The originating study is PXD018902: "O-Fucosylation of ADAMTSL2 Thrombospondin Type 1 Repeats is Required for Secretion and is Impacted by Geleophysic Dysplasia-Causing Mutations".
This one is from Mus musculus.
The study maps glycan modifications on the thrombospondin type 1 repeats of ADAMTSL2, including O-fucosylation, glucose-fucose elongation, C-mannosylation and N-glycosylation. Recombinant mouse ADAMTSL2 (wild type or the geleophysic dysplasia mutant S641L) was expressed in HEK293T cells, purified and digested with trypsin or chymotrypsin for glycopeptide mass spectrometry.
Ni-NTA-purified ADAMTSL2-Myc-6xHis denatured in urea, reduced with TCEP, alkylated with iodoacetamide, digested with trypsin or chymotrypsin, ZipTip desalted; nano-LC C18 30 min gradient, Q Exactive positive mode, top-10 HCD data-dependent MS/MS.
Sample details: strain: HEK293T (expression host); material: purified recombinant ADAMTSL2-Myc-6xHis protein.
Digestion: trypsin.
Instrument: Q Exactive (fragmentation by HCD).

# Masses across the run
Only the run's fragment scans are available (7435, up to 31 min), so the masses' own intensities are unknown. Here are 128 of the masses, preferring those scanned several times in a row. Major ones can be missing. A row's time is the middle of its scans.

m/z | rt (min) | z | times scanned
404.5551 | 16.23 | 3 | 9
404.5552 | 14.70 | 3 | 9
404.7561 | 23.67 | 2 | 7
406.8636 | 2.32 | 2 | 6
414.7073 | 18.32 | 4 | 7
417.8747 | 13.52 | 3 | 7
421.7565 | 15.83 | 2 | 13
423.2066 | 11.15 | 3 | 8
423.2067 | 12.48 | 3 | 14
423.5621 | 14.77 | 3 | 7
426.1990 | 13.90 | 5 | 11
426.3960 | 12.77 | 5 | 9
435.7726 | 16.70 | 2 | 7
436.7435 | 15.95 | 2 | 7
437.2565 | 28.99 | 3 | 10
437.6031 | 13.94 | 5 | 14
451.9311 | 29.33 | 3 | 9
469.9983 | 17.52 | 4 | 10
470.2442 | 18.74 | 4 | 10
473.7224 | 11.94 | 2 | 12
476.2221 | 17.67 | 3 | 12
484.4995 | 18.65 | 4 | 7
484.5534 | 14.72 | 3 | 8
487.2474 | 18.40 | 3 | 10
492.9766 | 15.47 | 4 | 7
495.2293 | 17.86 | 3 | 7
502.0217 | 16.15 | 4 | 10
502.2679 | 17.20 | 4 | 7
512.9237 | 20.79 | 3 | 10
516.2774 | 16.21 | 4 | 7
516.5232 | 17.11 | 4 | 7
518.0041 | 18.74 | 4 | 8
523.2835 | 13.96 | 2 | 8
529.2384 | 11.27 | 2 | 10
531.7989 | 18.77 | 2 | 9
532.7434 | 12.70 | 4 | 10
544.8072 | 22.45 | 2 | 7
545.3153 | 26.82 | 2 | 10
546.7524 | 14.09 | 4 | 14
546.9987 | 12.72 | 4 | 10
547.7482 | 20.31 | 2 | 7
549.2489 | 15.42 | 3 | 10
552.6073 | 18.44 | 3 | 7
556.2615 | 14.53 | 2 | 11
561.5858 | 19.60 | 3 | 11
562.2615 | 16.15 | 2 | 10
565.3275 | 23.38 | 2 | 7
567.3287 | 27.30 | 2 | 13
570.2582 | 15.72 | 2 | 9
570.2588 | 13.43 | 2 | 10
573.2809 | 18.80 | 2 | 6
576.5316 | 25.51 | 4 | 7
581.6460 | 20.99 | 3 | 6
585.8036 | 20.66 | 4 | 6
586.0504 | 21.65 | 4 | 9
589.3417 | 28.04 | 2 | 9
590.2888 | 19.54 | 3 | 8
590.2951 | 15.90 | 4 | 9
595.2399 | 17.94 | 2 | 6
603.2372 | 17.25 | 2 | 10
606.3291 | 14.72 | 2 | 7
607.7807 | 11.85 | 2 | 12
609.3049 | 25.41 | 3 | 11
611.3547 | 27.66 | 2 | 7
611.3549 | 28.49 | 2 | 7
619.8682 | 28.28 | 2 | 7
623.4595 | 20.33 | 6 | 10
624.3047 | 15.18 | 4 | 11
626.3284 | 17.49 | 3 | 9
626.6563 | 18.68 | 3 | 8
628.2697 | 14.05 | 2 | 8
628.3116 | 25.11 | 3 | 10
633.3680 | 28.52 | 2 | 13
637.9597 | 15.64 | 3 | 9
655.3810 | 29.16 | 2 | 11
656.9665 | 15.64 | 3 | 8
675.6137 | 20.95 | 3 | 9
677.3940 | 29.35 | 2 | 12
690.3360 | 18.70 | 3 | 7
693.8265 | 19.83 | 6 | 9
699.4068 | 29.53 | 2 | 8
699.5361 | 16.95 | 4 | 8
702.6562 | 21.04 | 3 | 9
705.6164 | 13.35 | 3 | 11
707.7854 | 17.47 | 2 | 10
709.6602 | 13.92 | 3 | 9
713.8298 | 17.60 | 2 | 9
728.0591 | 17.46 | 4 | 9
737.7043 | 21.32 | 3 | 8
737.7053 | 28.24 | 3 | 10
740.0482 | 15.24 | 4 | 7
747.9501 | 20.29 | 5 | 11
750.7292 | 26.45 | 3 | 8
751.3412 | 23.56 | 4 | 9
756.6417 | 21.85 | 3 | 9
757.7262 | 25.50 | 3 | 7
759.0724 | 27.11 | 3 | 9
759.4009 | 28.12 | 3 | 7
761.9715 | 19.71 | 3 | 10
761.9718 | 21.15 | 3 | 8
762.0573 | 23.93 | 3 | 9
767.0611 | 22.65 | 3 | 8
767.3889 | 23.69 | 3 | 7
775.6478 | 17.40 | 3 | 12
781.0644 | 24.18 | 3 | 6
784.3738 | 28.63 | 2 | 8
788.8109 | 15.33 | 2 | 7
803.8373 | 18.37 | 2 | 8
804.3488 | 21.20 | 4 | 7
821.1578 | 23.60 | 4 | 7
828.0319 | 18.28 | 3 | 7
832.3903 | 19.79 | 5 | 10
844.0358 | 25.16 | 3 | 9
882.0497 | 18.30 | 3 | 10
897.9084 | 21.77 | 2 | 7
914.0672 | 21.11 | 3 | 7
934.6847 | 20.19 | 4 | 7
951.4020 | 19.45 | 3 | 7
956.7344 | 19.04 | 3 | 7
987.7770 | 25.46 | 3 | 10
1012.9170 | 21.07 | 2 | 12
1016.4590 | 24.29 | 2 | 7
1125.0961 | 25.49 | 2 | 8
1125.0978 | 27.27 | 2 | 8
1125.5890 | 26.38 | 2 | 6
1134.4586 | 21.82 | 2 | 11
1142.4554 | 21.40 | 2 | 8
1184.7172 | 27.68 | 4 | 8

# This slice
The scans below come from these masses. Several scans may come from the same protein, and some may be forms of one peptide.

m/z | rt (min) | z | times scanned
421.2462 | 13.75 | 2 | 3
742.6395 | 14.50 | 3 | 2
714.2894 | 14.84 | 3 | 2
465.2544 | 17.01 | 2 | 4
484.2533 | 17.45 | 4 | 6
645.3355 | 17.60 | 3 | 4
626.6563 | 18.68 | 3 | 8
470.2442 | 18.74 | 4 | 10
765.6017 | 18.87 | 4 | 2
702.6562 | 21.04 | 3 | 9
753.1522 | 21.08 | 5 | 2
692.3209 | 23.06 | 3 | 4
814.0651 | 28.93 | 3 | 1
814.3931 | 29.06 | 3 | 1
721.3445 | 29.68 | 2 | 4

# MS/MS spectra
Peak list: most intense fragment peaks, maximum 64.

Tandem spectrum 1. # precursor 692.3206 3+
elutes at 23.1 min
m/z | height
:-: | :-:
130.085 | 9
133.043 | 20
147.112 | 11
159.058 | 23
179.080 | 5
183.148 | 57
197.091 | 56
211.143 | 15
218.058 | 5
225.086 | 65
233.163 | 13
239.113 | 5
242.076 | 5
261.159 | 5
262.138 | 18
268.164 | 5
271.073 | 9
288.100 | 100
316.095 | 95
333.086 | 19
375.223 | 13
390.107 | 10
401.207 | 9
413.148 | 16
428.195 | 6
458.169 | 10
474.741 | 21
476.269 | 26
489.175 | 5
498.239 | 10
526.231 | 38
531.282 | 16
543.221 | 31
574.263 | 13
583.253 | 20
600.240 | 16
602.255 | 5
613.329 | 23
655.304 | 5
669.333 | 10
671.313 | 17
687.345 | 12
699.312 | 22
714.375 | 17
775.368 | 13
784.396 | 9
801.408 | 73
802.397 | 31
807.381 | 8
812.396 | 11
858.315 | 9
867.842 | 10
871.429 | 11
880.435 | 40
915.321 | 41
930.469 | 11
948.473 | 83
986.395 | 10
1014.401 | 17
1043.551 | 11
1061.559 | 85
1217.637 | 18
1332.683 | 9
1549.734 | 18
Shortlist:
* [Delta:H(2)C(2)]-C[Carbamidomethyl]EPIGC[Carbamidomethyl]DGVLFSTHTLDK - fairly high, 90%
Protein: ADAMTS-like protein 2 (Adamtsl2, Q7TSK7)
Ion assignments:
288.100 a2
316.095 b2
1061.559 y9
948.473 y8
801.408 y7
183.148 int PI-CO
915.321 b8
880.435 y16²⁺
526.231 b4
543.221 int PIGC[Carbamidomethyl]D
476.269 y4
159.058 a1
613.329 y5
474.741 y8²⁺
583.253 b5
133.043 C(cam) immonium
333.086 int GC[Carbamidomethyl]D
262.138 y2
1549.734 y14
1217.637 y11
714.375 y6
1014.401 b9
600.240 int PIGC[Carbamidomethyl]DG
531.282 y9²⁺
413.148 b3
211.143 int PI
775.368 y14²⁺
233.163 int LF-CO
375.223 y3
930.469 y8-H2O
871.429 y16-H2O²⁺
147.112 y1
1043.551 y9-H2O
390.107 int GC[Carbamidomethyl]DG
498.239 a4
1332.683 y12
130.085 y1-NH3
858.315 b7
401.207 y7²⁺
428.195 int PIGC[Carbamidomethyl]
218.058 int GC[Carbamidomethyl]
261.159 int LF
268.164 int PIG
239.113 int TH

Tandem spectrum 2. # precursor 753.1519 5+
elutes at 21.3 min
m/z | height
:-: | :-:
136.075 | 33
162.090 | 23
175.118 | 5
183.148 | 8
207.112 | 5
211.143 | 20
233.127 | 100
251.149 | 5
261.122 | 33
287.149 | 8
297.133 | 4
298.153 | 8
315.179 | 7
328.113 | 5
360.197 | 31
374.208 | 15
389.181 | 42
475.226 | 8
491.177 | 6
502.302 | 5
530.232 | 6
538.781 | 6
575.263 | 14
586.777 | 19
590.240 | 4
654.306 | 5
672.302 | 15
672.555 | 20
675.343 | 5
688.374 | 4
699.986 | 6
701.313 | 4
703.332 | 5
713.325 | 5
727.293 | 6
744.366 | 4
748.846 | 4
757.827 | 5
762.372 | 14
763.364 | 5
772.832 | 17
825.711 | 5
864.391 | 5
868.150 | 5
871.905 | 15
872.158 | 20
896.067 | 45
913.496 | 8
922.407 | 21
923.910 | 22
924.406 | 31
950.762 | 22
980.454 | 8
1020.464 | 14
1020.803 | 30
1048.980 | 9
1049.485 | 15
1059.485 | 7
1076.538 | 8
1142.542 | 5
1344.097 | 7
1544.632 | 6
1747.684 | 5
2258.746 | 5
Shortlist:
* [Delta:H(2)C(2)]-AYQWKPLYPDDYVHISSKPC[Carbamidomethyl]DLHC[Carbamidomethyl]STVDGQR - fairly high, 85%
Protein: ADAMTS-like protein 2 (Adamtsl2, Q7TSK7)
Ion assignments:
233.127 a2
896.067 y23³⁺
389.181 b3
261.122 b2
136.075 Y immonium
924.406 y16²⁺+i
360.197 y3
1020.803 y26³⁺+i
923.910 y16²⁺
922.407 y8
211.143 int PL
586.777 y10²⁺
772.832 y13²⁺
374.208 int PLY
1049.485 y18²⁺+i
575.263 b4
762.372 y7
1020.464 y26³⁺
1048.980 y18²⁺
1076.538 b8
183.148 int PL-CO
475.226 y4
913.496 b7
980.454 y17²⁺
315.179 int WK
538.781 b8²⁺
491.177 int YPDD
530.232 y9²⁺
1544.632 y13
328.113 int PDD
251.149 int HI
675.343 y6
502.302 int KPLY
175.118 y1
701.313 int PLYPDD
744.366 y7-H2O

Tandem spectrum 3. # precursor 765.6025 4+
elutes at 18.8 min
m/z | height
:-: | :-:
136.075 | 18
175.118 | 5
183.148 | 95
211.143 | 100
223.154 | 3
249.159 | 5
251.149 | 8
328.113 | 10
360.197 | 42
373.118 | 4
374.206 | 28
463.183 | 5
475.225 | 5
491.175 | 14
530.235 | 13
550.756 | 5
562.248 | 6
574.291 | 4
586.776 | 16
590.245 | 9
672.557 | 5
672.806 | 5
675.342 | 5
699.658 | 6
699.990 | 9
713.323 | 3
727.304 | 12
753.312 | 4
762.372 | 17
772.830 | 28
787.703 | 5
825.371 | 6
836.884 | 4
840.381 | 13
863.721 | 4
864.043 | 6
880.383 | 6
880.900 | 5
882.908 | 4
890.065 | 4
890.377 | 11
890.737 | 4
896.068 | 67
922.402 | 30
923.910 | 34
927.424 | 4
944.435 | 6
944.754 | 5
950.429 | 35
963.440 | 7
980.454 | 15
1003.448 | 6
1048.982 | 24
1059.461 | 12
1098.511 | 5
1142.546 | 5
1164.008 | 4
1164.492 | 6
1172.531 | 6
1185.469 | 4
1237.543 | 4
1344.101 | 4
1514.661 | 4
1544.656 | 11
Relative to scan 2, this peptide measures about 702.34 Da lighter. The peaks in common include that scan's y9²⁺, y10²⁺, y13, y13²⁺, y16²⁺, y17²⁺, y18²⁺ and y23³⁺. Shifted by that mass: that scan's b8 to 374.206 (b3 here).
Shortlist:
* PLYPDDYVHISSKPC[Carbamidomethyl]DLHC[Carbamidomethyl]STVDGQR - high, 99%
Protein: ADAMTS-like protein 2 (Adamtsl2, Q7TSK7)
Ion assignments:
211.143 b2
183.148 a2
896.068 y23³⁺
360.197 y3
950.429 y24³⁺
923.910 y16²⁺
922.402 y8
772.830 y13²⁺
374.206 b3
1048.982 y18²⁺
136.075 Y immonium
762.372 y7
586.776 y10²⁺
980.454 y17²⁺
491.175 int YPDD
530.235 y9²⁺
1059.461 y9
727.304 int PDDYVH
1544.656 y13
328.113 int PDD
699.990 y18³⁺+i
590.245 int PDDYV
251.149 int HI
963.440 b8
699.658 y18³⁺
880.383 y15²⁺
825.371 y21³⁺
1172.531 y10
944.435 b16²⁺
1098.511 y19²⁺
175.118 y1
550.756 b9²⁺
675.342 y6
475.225 y4
836.884 y14²⁺
574.291 y5
863.721 y22³⁺
1237.543 y21²⁺
373.118 int PC[Carbamidomethyl]D
223.154 int HI-CO

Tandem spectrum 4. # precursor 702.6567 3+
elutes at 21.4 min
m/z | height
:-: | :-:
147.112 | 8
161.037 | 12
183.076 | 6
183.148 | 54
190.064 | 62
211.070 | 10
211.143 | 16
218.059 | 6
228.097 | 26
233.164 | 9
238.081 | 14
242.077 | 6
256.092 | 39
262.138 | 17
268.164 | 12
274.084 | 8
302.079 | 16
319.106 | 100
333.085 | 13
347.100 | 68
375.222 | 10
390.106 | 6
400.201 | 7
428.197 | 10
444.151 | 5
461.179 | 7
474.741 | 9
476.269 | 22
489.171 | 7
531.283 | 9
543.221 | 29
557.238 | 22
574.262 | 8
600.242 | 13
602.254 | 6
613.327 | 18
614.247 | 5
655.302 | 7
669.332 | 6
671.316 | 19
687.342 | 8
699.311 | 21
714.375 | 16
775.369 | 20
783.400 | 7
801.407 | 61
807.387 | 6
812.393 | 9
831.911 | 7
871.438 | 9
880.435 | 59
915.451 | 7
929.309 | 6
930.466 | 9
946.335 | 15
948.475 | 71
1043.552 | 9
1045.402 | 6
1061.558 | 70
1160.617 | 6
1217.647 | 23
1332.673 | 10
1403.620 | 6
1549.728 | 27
Relative to scan 1, this peptide measures about 31.01 Da heavier. Recurring here: that scan's y8²⁺, y9, y9²⁺, y11, y12, y14, y14²⁺ and y16²⁺. Moved by the same mass: that scan's b2 to 347.100, b3 to 444.151, b4 to 557.238, b8 to 946.335, b9 to 1045.402.
Shortlist:
* [Carbamidomethyl]-C[Carbamidomethyl]EPIGC[Carbamidomethyl]DGVLFSTHTLDK - medium, 70%
Protein: ADAMTS-like protein 2 (Adamtsl2, Q7TSK7), if the peptide is right
Ion assignments:
319.106 a2
948.475 y8
1061.558 y9
347.100 b2
190.064 a1
801.407 y7
880.435 y16²⁺
183.148 int PI-CO
543.221 int PIGC[Carbamidomethyl]D
1549.728 y14
1217.647 y11
557.238 b4
476.269 y4
775.369 y14²⁺
613.327 y5
262.138 y2
211.143 int PI
714.375 y6
946.335 b8
333.085 int GC[Carbamidomethyl]D
600.242 int PIGC[Carbamidomethyl]DG
268.164 int PIG
375.222 y3
1332.673 y12
428.197 int PIGC[Carbamidomethyl]
531.283 y9²⁺
930.466 y8-H2O
474.741 y8²⁺
1043.552 y9-H2O
147.112 y1
831.911 y15²⁺
783.400 y7-H2O
390.106 int GC[Carbamidomethyl]DG
1045.402 b9
1160.617 y10
218.059 b1
444.151 b3

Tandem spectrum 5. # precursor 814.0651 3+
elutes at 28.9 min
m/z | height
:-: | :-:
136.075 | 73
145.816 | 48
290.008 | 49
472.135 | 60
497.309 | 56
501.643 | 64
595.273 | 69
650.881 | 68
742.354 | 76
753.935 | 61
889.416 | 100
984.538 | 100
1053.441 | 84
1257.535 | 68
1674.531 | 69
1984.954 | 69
Shortlist:
* KSADVLALADEAGFYFFNGNYK - low, 60%
Protein: ADAMTS-like protein 2 (Adamtsl2, Q7TSK7), if the peptide is right
Ion assignments:
984.538 b10
889.416 y7
742.354 y6
136.075 Y immonium
595.273 y5

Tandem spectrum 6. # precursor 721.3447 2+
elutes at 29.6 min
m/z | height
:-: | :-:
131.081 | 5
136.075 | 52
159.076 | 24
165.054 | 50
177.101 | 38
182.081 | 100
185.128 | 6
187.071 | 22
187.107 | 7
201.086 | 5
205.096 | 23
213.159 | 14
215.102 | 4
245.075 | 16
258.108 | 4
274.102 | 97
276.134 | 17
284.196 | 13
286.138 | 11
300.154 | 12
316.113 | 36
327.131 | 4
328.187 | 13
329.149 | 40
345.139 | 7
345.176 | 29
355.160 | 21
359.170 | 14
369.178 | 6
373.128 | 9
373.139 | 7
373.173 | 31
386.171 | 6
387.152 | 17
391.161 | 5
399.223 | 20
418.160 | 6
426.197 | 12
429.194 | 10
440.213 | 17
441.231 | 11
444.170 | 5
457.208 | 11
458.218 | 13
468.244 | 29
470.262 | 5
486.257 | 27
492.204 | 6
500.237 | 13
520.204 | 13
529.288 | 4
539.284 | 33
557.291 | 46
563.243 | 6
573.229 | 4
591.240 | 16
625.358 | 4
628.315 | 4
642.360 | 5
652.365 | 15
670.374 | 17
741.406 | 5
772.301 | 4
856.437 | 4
Shortlist:
* SADVLALADEAGFY - high, 99%
Protein: ADAMTS-like protein 2 (Adamtsl2, Q7TSK7)
Ion assignments:
182.081 y1
274.102 b3
136.075 Y immonium
557.291 b6
329.149 y2
177.101 int GF-CO
316.113 int ADE
539.284 b6-H2O
373.173 b4
345.176 a4
468.244 b5-H2O
486.257 b5
159.076 b2
205.096 int GF
187.071 int AD
355.160 b4-H2O
399.223 int ADVL
387.152 int ADEA
670.374 b7
276.134 int AGF
245.075 int DE
652.365 b7-H2O
213.159 int VL
328.187 int DVL
284.196 int VLA
300.154 int LAD
457.208 y4
286.138 int ADV
429.194 int LADE
187.107 int DV-CO
386.171 y3
185.128 int LA
741.406 b8
131.081 a2
201.086 int EA
856.437 b9
258.108 int EAG
772.301 y7
215.102 int DV

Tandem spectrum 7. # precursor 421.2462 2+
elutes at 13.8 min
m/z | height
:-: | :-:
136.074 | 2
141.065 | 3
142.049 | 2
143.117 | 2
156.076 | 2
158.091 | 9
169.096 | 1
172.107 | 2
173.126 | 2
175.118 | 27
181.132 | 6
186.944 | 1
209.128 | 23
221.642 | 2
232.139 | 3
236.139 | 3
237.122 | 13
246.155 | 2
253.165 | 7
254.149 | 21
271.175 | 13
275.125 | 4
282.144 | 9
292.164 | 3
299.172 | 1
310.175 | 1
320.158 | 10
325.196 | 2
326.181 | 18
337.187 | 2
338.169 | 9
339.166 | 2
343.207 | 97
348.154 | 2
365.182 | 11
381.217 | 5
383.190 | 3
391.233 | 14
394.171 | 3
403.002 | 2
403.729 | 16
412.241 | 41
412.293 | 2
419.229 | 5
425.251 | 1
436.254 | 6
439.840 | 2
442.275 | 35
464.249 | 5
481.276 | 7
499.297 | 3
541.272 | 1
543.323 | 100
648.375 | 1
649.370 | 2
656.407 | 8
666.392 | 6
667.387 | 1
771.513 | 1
Shortlist:
* [Carbamidomethyl]-QLTVPAR - fairly high, 85%
Protein: ADAMTS-like protein 2 (Adamtsl2, Q7TSK7)
Ion assignments:
543.323 y5
343.207 y3
412.241 prec-H2O²⁺
442.275 y4
175.118 y1
326.181 y3-NH3
271.175 a2
282.144 b2-NH3
158.091 a1
656.407 y6
481.276 b4-H2O
383.190 b3-NH3
325.196 y3-H2O
246.155 y2
649.370 b6-H2O
221.642 y4²⁺
425.251 y4-NH3
299.172 b2
169.096 int PA

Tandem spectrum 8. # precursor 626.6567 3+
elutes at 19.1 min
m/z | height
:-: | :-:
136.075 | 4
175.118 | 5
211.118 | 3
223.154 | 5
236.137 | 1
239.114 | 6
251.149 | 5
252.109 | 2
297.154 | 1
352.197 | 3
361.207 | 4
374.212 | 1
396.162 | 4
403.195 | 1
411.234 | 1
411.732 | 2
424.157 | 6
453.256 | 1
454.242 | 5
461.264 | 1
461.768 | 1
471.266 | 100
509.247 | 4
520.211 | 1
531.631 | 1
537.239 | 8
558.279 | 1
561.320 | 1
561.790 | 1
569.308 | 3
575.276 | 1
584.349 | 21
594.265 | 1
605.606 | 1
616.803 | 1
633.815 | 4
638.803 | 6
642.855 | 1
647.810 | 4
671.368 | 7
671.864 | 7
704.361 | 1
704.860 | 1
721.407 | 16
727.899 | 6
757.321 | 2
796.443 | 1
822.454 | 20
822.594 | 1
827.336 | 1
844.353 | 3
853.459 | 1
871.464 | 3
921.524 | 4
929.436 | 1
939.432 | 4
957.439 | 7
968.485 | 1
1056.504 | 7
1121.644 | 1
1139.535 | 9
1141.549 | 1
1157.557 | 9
Shortlist:
* GN[Deamidated]NHLGYSLVTHIPAGAR - medium, 80%
* GNN[Deamidated]HLGYSLVTHIPAGAR - very low, 15%
Protein: ADAMTS-like protein 2 (Adamtsl2, Q7TSK7)
Ion assignments, taking the likeliest candidate:
471.266 y5
584.349 y6
822.454 y8
721.407 y7
1157.557 b11
1139.535 b11-H2O
537.239 b5
957.439 b9
671.864 y13²⁺+i
671.368 y13²⁺
1056.504 b10
727.899 y14²⁺
239.114 int TH
638.803 b12-H2O²⁺
424.157 b4
223.154 int HL-CO
251.149 int HL
175.118 y1
454.242 y5-NH3
647.810 b12²⁺
509.247 a5
136.075 Y immonium
361.207 y7²⁺
921.524 y9
396.162 a4
939.432 b9-H2O
569.308 y16³⁺
211.118 int TH-CO
352.197 int THI
844.353 b8
411.732 y8²⁺
252.109 int NH
757.321 b7
594.265 b6
520.211 b5-NH3
827.336 b8-NH3
561.320 y11²⁺
297.154 int PAGA
796.443 y15²⁺
642.855 y12²⁺
853.459 y16²⁺
704.860 b13²⁺+i
1121.644 y11
236.137 y5²⁺
461.768 y9²⁺+i
461.264 y9²⁺
704.361 b13²⁺
374.212 y4

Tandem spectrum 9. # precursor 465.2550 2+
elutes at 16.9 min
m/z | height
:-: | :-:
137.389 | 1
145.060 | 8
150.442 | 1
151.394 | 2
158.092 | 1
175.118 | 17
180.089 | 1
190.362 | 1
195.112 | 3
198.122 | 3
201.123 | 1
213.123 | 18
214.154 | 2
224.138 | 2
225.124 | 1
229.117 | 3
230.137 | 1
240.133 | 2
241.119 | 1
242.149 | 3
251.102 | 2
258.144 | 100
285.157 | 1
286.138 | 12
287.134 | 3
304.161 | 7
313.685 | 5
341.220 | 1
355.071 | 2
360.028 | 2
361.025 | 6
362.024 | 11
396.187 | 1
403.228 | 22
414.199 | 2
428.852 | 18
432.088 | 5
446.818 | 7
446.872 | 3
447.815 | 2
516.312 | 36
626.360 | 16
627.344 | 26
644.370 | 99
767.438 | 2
Shortlist:
* [Carbamidomethyl]-DIQIVER - low, 60%
* D[Carbamidomethyl]IQIVER - very low, 15%
Protein: ADAMTS-like protein 2 (Adamtsl2, Q7TSK7), if the peptide is right
Ion assignments, taking the likeliest candidate:
258.144 a2
644.370 y5
516.312 y4
627.344 y5-NH3
403.228 y3
175.118 y1
286.138 b2
145.060 a1
304.161 y2
313.685 y5-H2O²⁺
287.134 y2-NH3
229.117 int VE
242.149 int IQ
414.199 b3
214.154 int IQ-CO
201.123 int VE-CO
396.187 b3-H2O
158.092 y1-NH3
341.220 int QIV

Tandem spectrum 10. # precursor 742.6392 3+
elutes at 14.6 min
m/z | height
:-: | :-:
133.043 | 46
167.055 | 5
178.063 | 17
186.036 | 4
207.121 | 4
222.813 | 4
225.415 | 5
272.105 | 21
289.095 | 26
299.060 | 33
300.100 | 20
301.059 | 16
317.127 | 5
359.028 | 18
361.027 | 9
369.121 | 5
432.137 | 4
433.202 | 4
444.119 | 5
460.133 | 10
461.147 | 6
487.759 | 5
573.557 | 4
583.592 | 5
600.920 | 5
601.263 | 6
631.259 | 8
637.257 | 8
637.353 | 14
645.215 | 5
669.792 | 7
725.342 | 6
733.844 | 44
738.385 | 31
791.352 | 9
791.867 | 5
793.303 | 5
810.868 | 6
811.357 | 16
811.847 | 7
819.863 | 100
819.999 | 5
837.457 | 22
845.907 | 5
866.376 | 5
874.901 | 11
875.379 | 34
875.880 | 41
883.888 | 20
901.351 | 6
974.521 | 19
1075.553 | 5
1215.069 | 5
Shortlist:
* C[Pyro-carbamidomethyl]GVC[Carbamidomethyl]QGDGSSC[Carbamidomethyl]THVTGNYRK - medium, 70%
Protein: ADAMTS-like protein 2 (Adamtsl2, Q7TSK7), if the peptide is right
Ion assignments:
819.863 y15²⁺
133.043 C(cam) immonium
733.844 y13²⁺
875.880 y16-NH3²⁺+i
875.379 y16-NH3²⁺
738.385 y6
289.095 int C[Carbamidomethyl]Q
837.457 y7
272.105 a3
300.100 b3
883.888 y16²⁺
974.521 y8
811.357 y15-NH3²⁺
637.353 y5
874.901 y16-H2O²⁺
460.133 b4
791.352 y14²⁺
725.342 y13-NH3²⁺
810.868 y15-H2O²⁺
317.127 int GVC[Carbamidomethyl]
487.759 y8²⁺
1075.553 y9
645.215 b6
432.137 a4

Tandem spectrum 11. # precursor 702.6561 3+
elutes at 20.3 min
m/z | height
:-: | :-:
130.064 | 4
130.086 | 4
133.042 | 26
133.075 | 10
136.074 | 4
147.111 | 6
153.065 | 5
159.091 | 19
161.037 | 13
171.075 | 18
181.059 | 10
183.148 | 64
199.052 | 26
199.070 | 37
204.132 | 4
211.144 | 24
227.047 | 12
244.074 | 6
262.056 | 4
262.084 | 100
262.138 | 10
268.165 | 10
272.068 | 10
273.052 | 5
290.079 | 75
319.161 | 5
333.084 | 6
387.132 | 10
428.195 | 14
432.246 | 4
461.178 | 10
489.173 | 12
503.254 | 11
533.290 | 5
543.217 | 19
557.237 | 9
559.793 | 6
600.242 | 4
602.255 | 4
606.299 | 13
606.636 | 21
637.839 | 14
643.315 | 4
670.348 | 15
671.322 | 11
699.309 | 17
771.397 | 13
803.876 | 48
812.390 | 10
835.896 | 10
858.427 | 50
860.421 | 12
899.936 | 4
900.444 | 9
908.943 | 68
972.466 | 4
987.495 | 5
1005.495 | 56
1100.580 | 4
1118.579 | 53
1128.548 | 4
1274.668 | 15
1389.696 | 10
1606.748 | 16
Shortlist:
* C[Carbamidomethyl]EPIGC[Carbamidomethyl]DGVLFSTHTLD[Carbamidomethyl]K - medium, 70%
Protein: ADAMTS-like protein 2 (Adamtsl2, Q7TSK7), if the peptide is right
Ion assignments:
262.084 a2
290.079 b2
908.943 y16²⁺
183.148 int PI-CO
1005.495 y8
1118.579 y9
858.427 y7
803.876 y14²⁺
133.042 a1
211.144 int PI
606.636 y16³⁺+i
543.217 int PIGC[Carbamidomethyl]D
1606.748 y14
1274.668 y11
670.348 y5
637.839 y11²⁺
428.195 int PIGC[Carbamidomethyl]
771.397 y6
606.299 y16³⁺
860.421 y15²⁺
503.254 y8²⁺
1389.696 y12
387.132 b3
268.165 int PIG
272.068 b2-H2O
557.237 b5
900.444 y16-H2O²⁺+i
333.084 int GC[Carbamidomethyl]D
147.111 y1
559.793 y9²⁺
533.290 y4
319.161 y2
899.936 y16-H2O²⁺
432.246 y3
130.086 y1-NH3
600.242 int PIGC[Carbamidomethyl]DG

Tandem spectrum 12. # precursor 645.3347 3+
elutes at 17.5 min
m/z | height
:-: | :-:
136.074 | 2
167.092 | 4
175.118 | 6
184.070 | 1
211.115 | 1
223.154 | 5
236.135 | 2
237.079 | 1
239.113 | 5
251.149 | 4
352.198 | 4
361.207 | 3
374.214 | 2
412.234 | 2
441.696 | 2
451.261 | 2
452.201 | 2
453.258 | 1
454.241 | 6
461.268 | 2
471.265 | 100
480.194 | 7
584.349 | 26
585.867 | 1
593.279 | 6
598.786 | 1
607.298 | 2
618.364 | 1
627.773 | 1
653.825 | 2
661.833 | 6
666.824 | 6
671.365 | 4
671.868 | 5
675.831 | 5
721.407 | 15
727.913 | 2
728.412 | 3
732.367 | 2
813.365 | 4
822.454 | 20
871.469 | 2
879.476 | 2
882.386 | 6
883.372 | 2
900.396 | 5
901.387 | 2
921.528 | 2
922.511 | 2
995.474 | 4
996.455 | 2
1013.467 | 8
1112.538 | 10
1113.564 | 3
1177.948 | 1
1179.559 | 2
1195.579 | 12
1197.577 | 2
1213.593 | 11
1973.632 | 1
Shortlist:
* [Carbamidomethyl]-GNNHLGYSLVTHIPAGAR - low, 40%
* GNNH[Carbamidomethyl]LGYSLVTHIPAGAR - very low, 30%
Protein: ADAMTS-like protein 2 (Adamtsl2, Q7TSK7), if the peptide is right
Ion assignments, taking the likeliest candidate:
471.265 y5
584.349 y6
822.454 y8
721.407 y7
1195.579 b11-H2O
1213.593 b11
1112.538 b10
1013.467 b9
480.194 b4
175.118 y1
593.279 b5
882.386 b8-H2O
666.824 b12-H2O²⁺
454.241 y5-NH3
671.868 y13²⁺+i
900.396 b8
675.831 b12²⁺
223.154 int HL-CO
239.113 int TH
995.474 b9-H2O
352.198 int THI
251.149 int HL
671.365 y13²⁺
813.365 b7
361.207 y7²⁺
728.412 y14²⁺+i
921.528 y9
607.298 b11²⁺
452.201 a4
727.913 y14²⁺
374.214 y4
883.372 b8-NH3
441.696 b8-H2O²⁺
236.135 y5²⁺
996.455 b9-NH3
461.268 y9²⁺
732.367 b13²⁺
136.074 Y immonium
598.786 b11-NH3²⁺

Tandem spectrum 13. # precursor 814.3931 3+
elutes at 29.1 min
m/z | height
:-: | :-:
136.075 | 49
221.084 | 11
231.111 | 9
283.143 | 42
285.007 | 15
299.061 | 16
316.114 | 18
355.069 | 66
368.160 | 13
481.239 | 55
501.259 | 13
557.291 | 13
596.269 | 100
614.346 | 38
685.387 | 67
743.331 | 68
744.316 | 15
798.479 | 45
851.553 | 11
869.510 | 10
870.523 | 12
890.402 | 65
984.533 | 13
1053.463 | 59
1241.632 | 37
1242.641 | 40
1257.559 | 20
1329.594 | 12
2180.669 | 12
Shortlist:
* KSADVLALADEAGFYFFN[Deamidated]GNYK - high, 99%
Protein: ADAMTS-like protein 2 (Adamtsl2, Q7TSK7)
Ion assignments:
596.269 y5
743.331 y6
685.387 b7
890.402 y7
1053.463 y8
481.239 y4
136.075 Y immonium
798.479 b8
1242.641 b13+i
614.346 b6
1241.632 b13
1257.559 y10
316.114 int ADE
557.291 b11²⁺
368.160 int GFY
501.259 b5
984.533 b10
869.510 b9

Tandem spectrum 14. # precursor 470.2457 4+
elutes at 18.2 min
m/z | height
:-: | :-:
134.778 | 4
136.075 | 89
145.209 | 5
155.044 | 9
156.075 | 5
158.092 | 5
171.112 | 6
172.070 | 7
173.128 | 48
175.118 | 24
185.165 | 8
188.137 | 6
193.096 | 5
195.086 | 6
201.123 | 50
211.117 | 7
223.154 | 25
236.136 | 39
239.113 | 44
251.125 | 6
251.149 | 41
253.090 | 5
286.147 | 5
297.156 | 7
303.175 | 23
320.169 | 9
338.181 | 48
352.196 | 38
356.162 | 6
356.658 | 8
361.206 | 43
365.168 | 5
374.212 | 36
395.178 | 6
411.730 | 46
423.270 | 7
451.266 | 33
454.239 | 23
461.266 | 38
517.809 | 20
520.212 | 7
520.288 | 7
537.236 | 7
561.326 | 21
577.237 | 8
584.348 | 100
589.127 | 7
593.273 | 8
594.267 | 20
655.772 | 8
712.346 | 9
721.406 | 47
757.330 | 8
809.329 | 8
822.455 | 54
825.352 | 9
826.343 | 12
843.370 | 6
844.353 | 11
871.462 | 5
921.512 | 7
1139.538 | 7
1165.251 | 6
Shortlist:
* GNN[Deamidated]HLGYSLVTHIPAGAR - low, 60%
* GN[Deamidated]NHLGYSLVTHIPAGAR - very low, 35%
Protein: ADAMTS-like protein 2 (Adamtsl2, Q7TSK7)
Ion assignments, taking the likeliest candidate:
584.348 y6
136.075 Y immonium
822.455 y8
201.123 int SL
173.128 int SL-CO
338.181 int VTH
721.406 y7
411.730 y8²⁺
239.113 int TH
361.206 y7²⁺
251.149 int HL
236.136 y5²⁺
352.196 int THI
461.266 y9²⁺
374.212 y4
451.266 int LVTH
223.154 int HL-CO
175.118 y1
454.239 y5-NH3
303.175 y3
561.326 y11²⁺
517.809 y10²⁺
826.343 b8-H2O
844.353 b8
320.169 int VTH-H2O
155.044 b2-NH3
577.237 b6-NH3
172.070 b2
297.156 int PAGA
537.236 b5
1139.538 b11-H2O
520.212 b5-NH3
211.117 int TH-CO
171.112 int LG
286.147 y3-NH3
253.090 int N[Deamidated]H
158.092 y1-NH3

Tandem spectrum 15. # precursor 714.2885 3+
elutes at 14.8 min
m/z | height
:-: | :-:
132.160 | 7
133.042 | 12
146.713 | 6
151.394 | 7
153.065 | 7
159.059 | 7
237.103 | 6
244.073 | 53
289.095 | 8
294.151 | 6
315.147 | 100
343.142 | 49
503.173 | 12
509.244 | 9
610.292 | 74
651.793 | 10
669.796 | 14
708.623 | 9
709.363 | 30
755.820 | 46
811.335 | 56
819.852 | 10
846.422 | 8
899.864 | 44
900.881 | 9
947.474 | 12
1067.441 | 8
Shortlist:
* [Delta:H(2)C(2)]-C[Carbamidomethyl]GVC[Carbamidomethyl]QGDGSSC[Carbamidomethyl]THVTGNYR - fairly high, 90%
Protein: ADAMTS-like protein 2 (Adamtsl2, Q7TSK7)
Ion assignments:
315.147 a3
610.292 y5
811.335 y15-NH3²⁺
244.073 b2
343.142 b3
755.820 y14²⁺
899.864 y16²⁺
709.363 y6
669.796 y12²⁺
947.474 y8
133.042 C(cam) immonium
503.173 b4
819.852 y15²⁺
509.244 y4
708.623 prec-NH3³⁺
289.095 int C[Carbamidomethyl]Q
846.422 y7
159.059 a1

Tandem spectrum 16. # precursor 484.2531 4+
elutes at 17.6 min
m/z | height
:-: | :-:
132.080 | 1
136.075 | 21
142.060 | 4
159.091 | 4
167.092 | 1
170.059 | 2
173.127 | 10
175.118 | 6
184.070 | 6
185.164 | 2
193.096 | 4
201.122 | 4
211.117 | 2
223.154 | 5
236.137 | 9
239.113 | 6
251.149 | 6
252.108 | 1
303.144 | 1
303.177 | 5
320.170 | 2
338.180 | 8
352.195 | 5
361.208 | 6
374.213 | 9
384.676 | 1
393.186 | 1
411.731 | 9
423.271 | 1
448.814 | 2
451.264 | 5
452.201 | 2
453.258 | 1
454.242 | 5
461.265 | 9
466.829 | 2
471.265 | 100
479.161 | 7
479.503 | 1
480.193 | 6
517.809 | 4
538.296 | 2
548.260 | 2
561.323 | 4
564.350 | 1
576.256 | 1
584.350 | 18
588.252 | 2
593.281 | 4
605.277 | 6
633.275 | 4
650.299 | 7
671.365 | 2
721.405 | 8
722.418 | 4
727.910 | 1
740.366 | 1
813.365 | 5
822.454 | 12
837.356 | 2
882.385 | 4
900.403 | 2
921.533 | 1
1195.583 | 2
Shortlist:
* [Carbamidomethyl]-GNNHLGYSLVTHIPAGAR - low, 45%
* GNNH[Carbamidomethyl]LGYSLVTHIPAGAR - very low, 25%
Protein: ADAMTS-like protein 2 (Adamtsl2, Q7TSK7), if the peptide is right
Ion assignments, taking the likeliest candidate:
471.265 y5
136.075 Y immonium
584.350 y6
822.454 y8
173.127 int SL-CO
461.265 y9²⁺
374.213 y4
411.731 y8²⁺
236.137 y5²⁺
721.405 y7
338.180 int VTH
650.299 b6
480.193 b4
239.113 int TH
251.149 int HL
361.208 y7²⁺
175.118 y1
352.195 int THI
454.242 y5-NH3
451.264 int LVTH
223.154 int HL-CO
303.177 y3
813.365 b7
593.281 b5
201.122 int SL
561.323 y11²⁺
517.809 y10²⁺
882.385 b8-H2O
633.275 b6-NH3
671.365 y13²⁺
548.260 b10-NH3²⁺
900.403 b8
320.170 int VTH-H2O
211.117 int TH-CO
452.201 a4
1195.583 b11-H2O
576.256 b5-NH3
921.533 y9
727.910 y14²⁺
252.108 int NH

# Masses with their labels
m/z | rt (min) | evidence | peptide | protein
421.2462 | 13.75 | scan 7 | [Carbamidomethyl]-QLTVPAR | Adamtsl2
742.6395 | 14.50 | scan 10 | C[Pyro-carbamidomethyl]GVC[Carbamidomethyl]QGDGSSC[Carbamidomethyl]THVTGNYRK (uncertain) | Adamtsl2, if the peptide is right
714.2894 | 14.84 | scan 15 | [Delta:H(2)C(2)]-C[Carbamidomethyl]GVC[Carbamidomethyl]QGDGSSC[Carbamidomethyl]THVTGNYR | Adamtsl2
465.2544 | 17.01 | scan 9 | [Carbamidomethyl]-DIQIVER (uncertain) | Adamtsl2, if the peptide is right
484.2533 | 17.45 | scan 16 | [Carbamidomethyl]-GNNHLGYSLVTHIPAGAR (only a guess) | Adamtsl2, if the peptide is right
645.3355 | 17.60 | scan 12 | [Carbamidomethyl]-GNNHLGYSLVTHIPAGAR (only a guess) | Adamtsl2, if the peptide is right
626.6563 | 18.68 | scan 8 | GN[Deamidated]NHLGYSLVTHIPAGAR (site uncertain) | Adamtsl2
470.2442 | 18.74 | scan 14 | GNN[Deamidated]HLGYSLVTHIPAGAR (site uncertain) | Adamtsl2
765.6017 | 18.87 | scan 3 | PLYPDDYVHISSKPC[Carbamidomethyl]DLHC[Carbamidomethyl]STVDGQR | Adamtsl2
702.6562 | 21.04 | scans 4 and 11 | [Carbamidomethyl]-C[Carbamidomethyl]EPIGC[Carbamidomethyl]DGVLFSTHTLDK (uncertain) | Adamtsl2, if the peptide is right
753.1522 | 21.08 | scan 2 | [Delta:H(2)C(2)]-AYQWKPLYPDDYVHISSKPC[Carbamidomethyl]DLHC[Carbamidomethyl]STVDGQR | Adamtsl2
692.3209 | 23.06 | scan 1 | [Delta:H(2)C(2)]-C[Carbamidomethyl]EPIGC[Carbamidomethyl]DGVLFSTHTLDK | Adamtsl2
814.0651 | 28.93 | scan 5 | KSADVLALADEAGFYFFNGNYK (uncertain) | Adamtsl2, if the peptide is right
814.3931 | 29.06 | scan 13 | KSADVLALADEAGFYFFN[Deamidated]GNYK | Adamtsl2
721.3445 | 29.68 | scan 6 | SADVLALADEAGFY | Adamtsl2

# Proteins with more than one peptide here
- Scans 1, 2, 3, 6, 7, 8, 13, 14 and 15: 8 peptides of ADAMTS-like protein 2 (Adamtsl2, Q7TSK7). These scans cover residues 129-166, 185-221, 223-240 and 249-270 of its 957 residues. Scans 4, 5, 9, 10, 11, 12 and 16 may belong here too.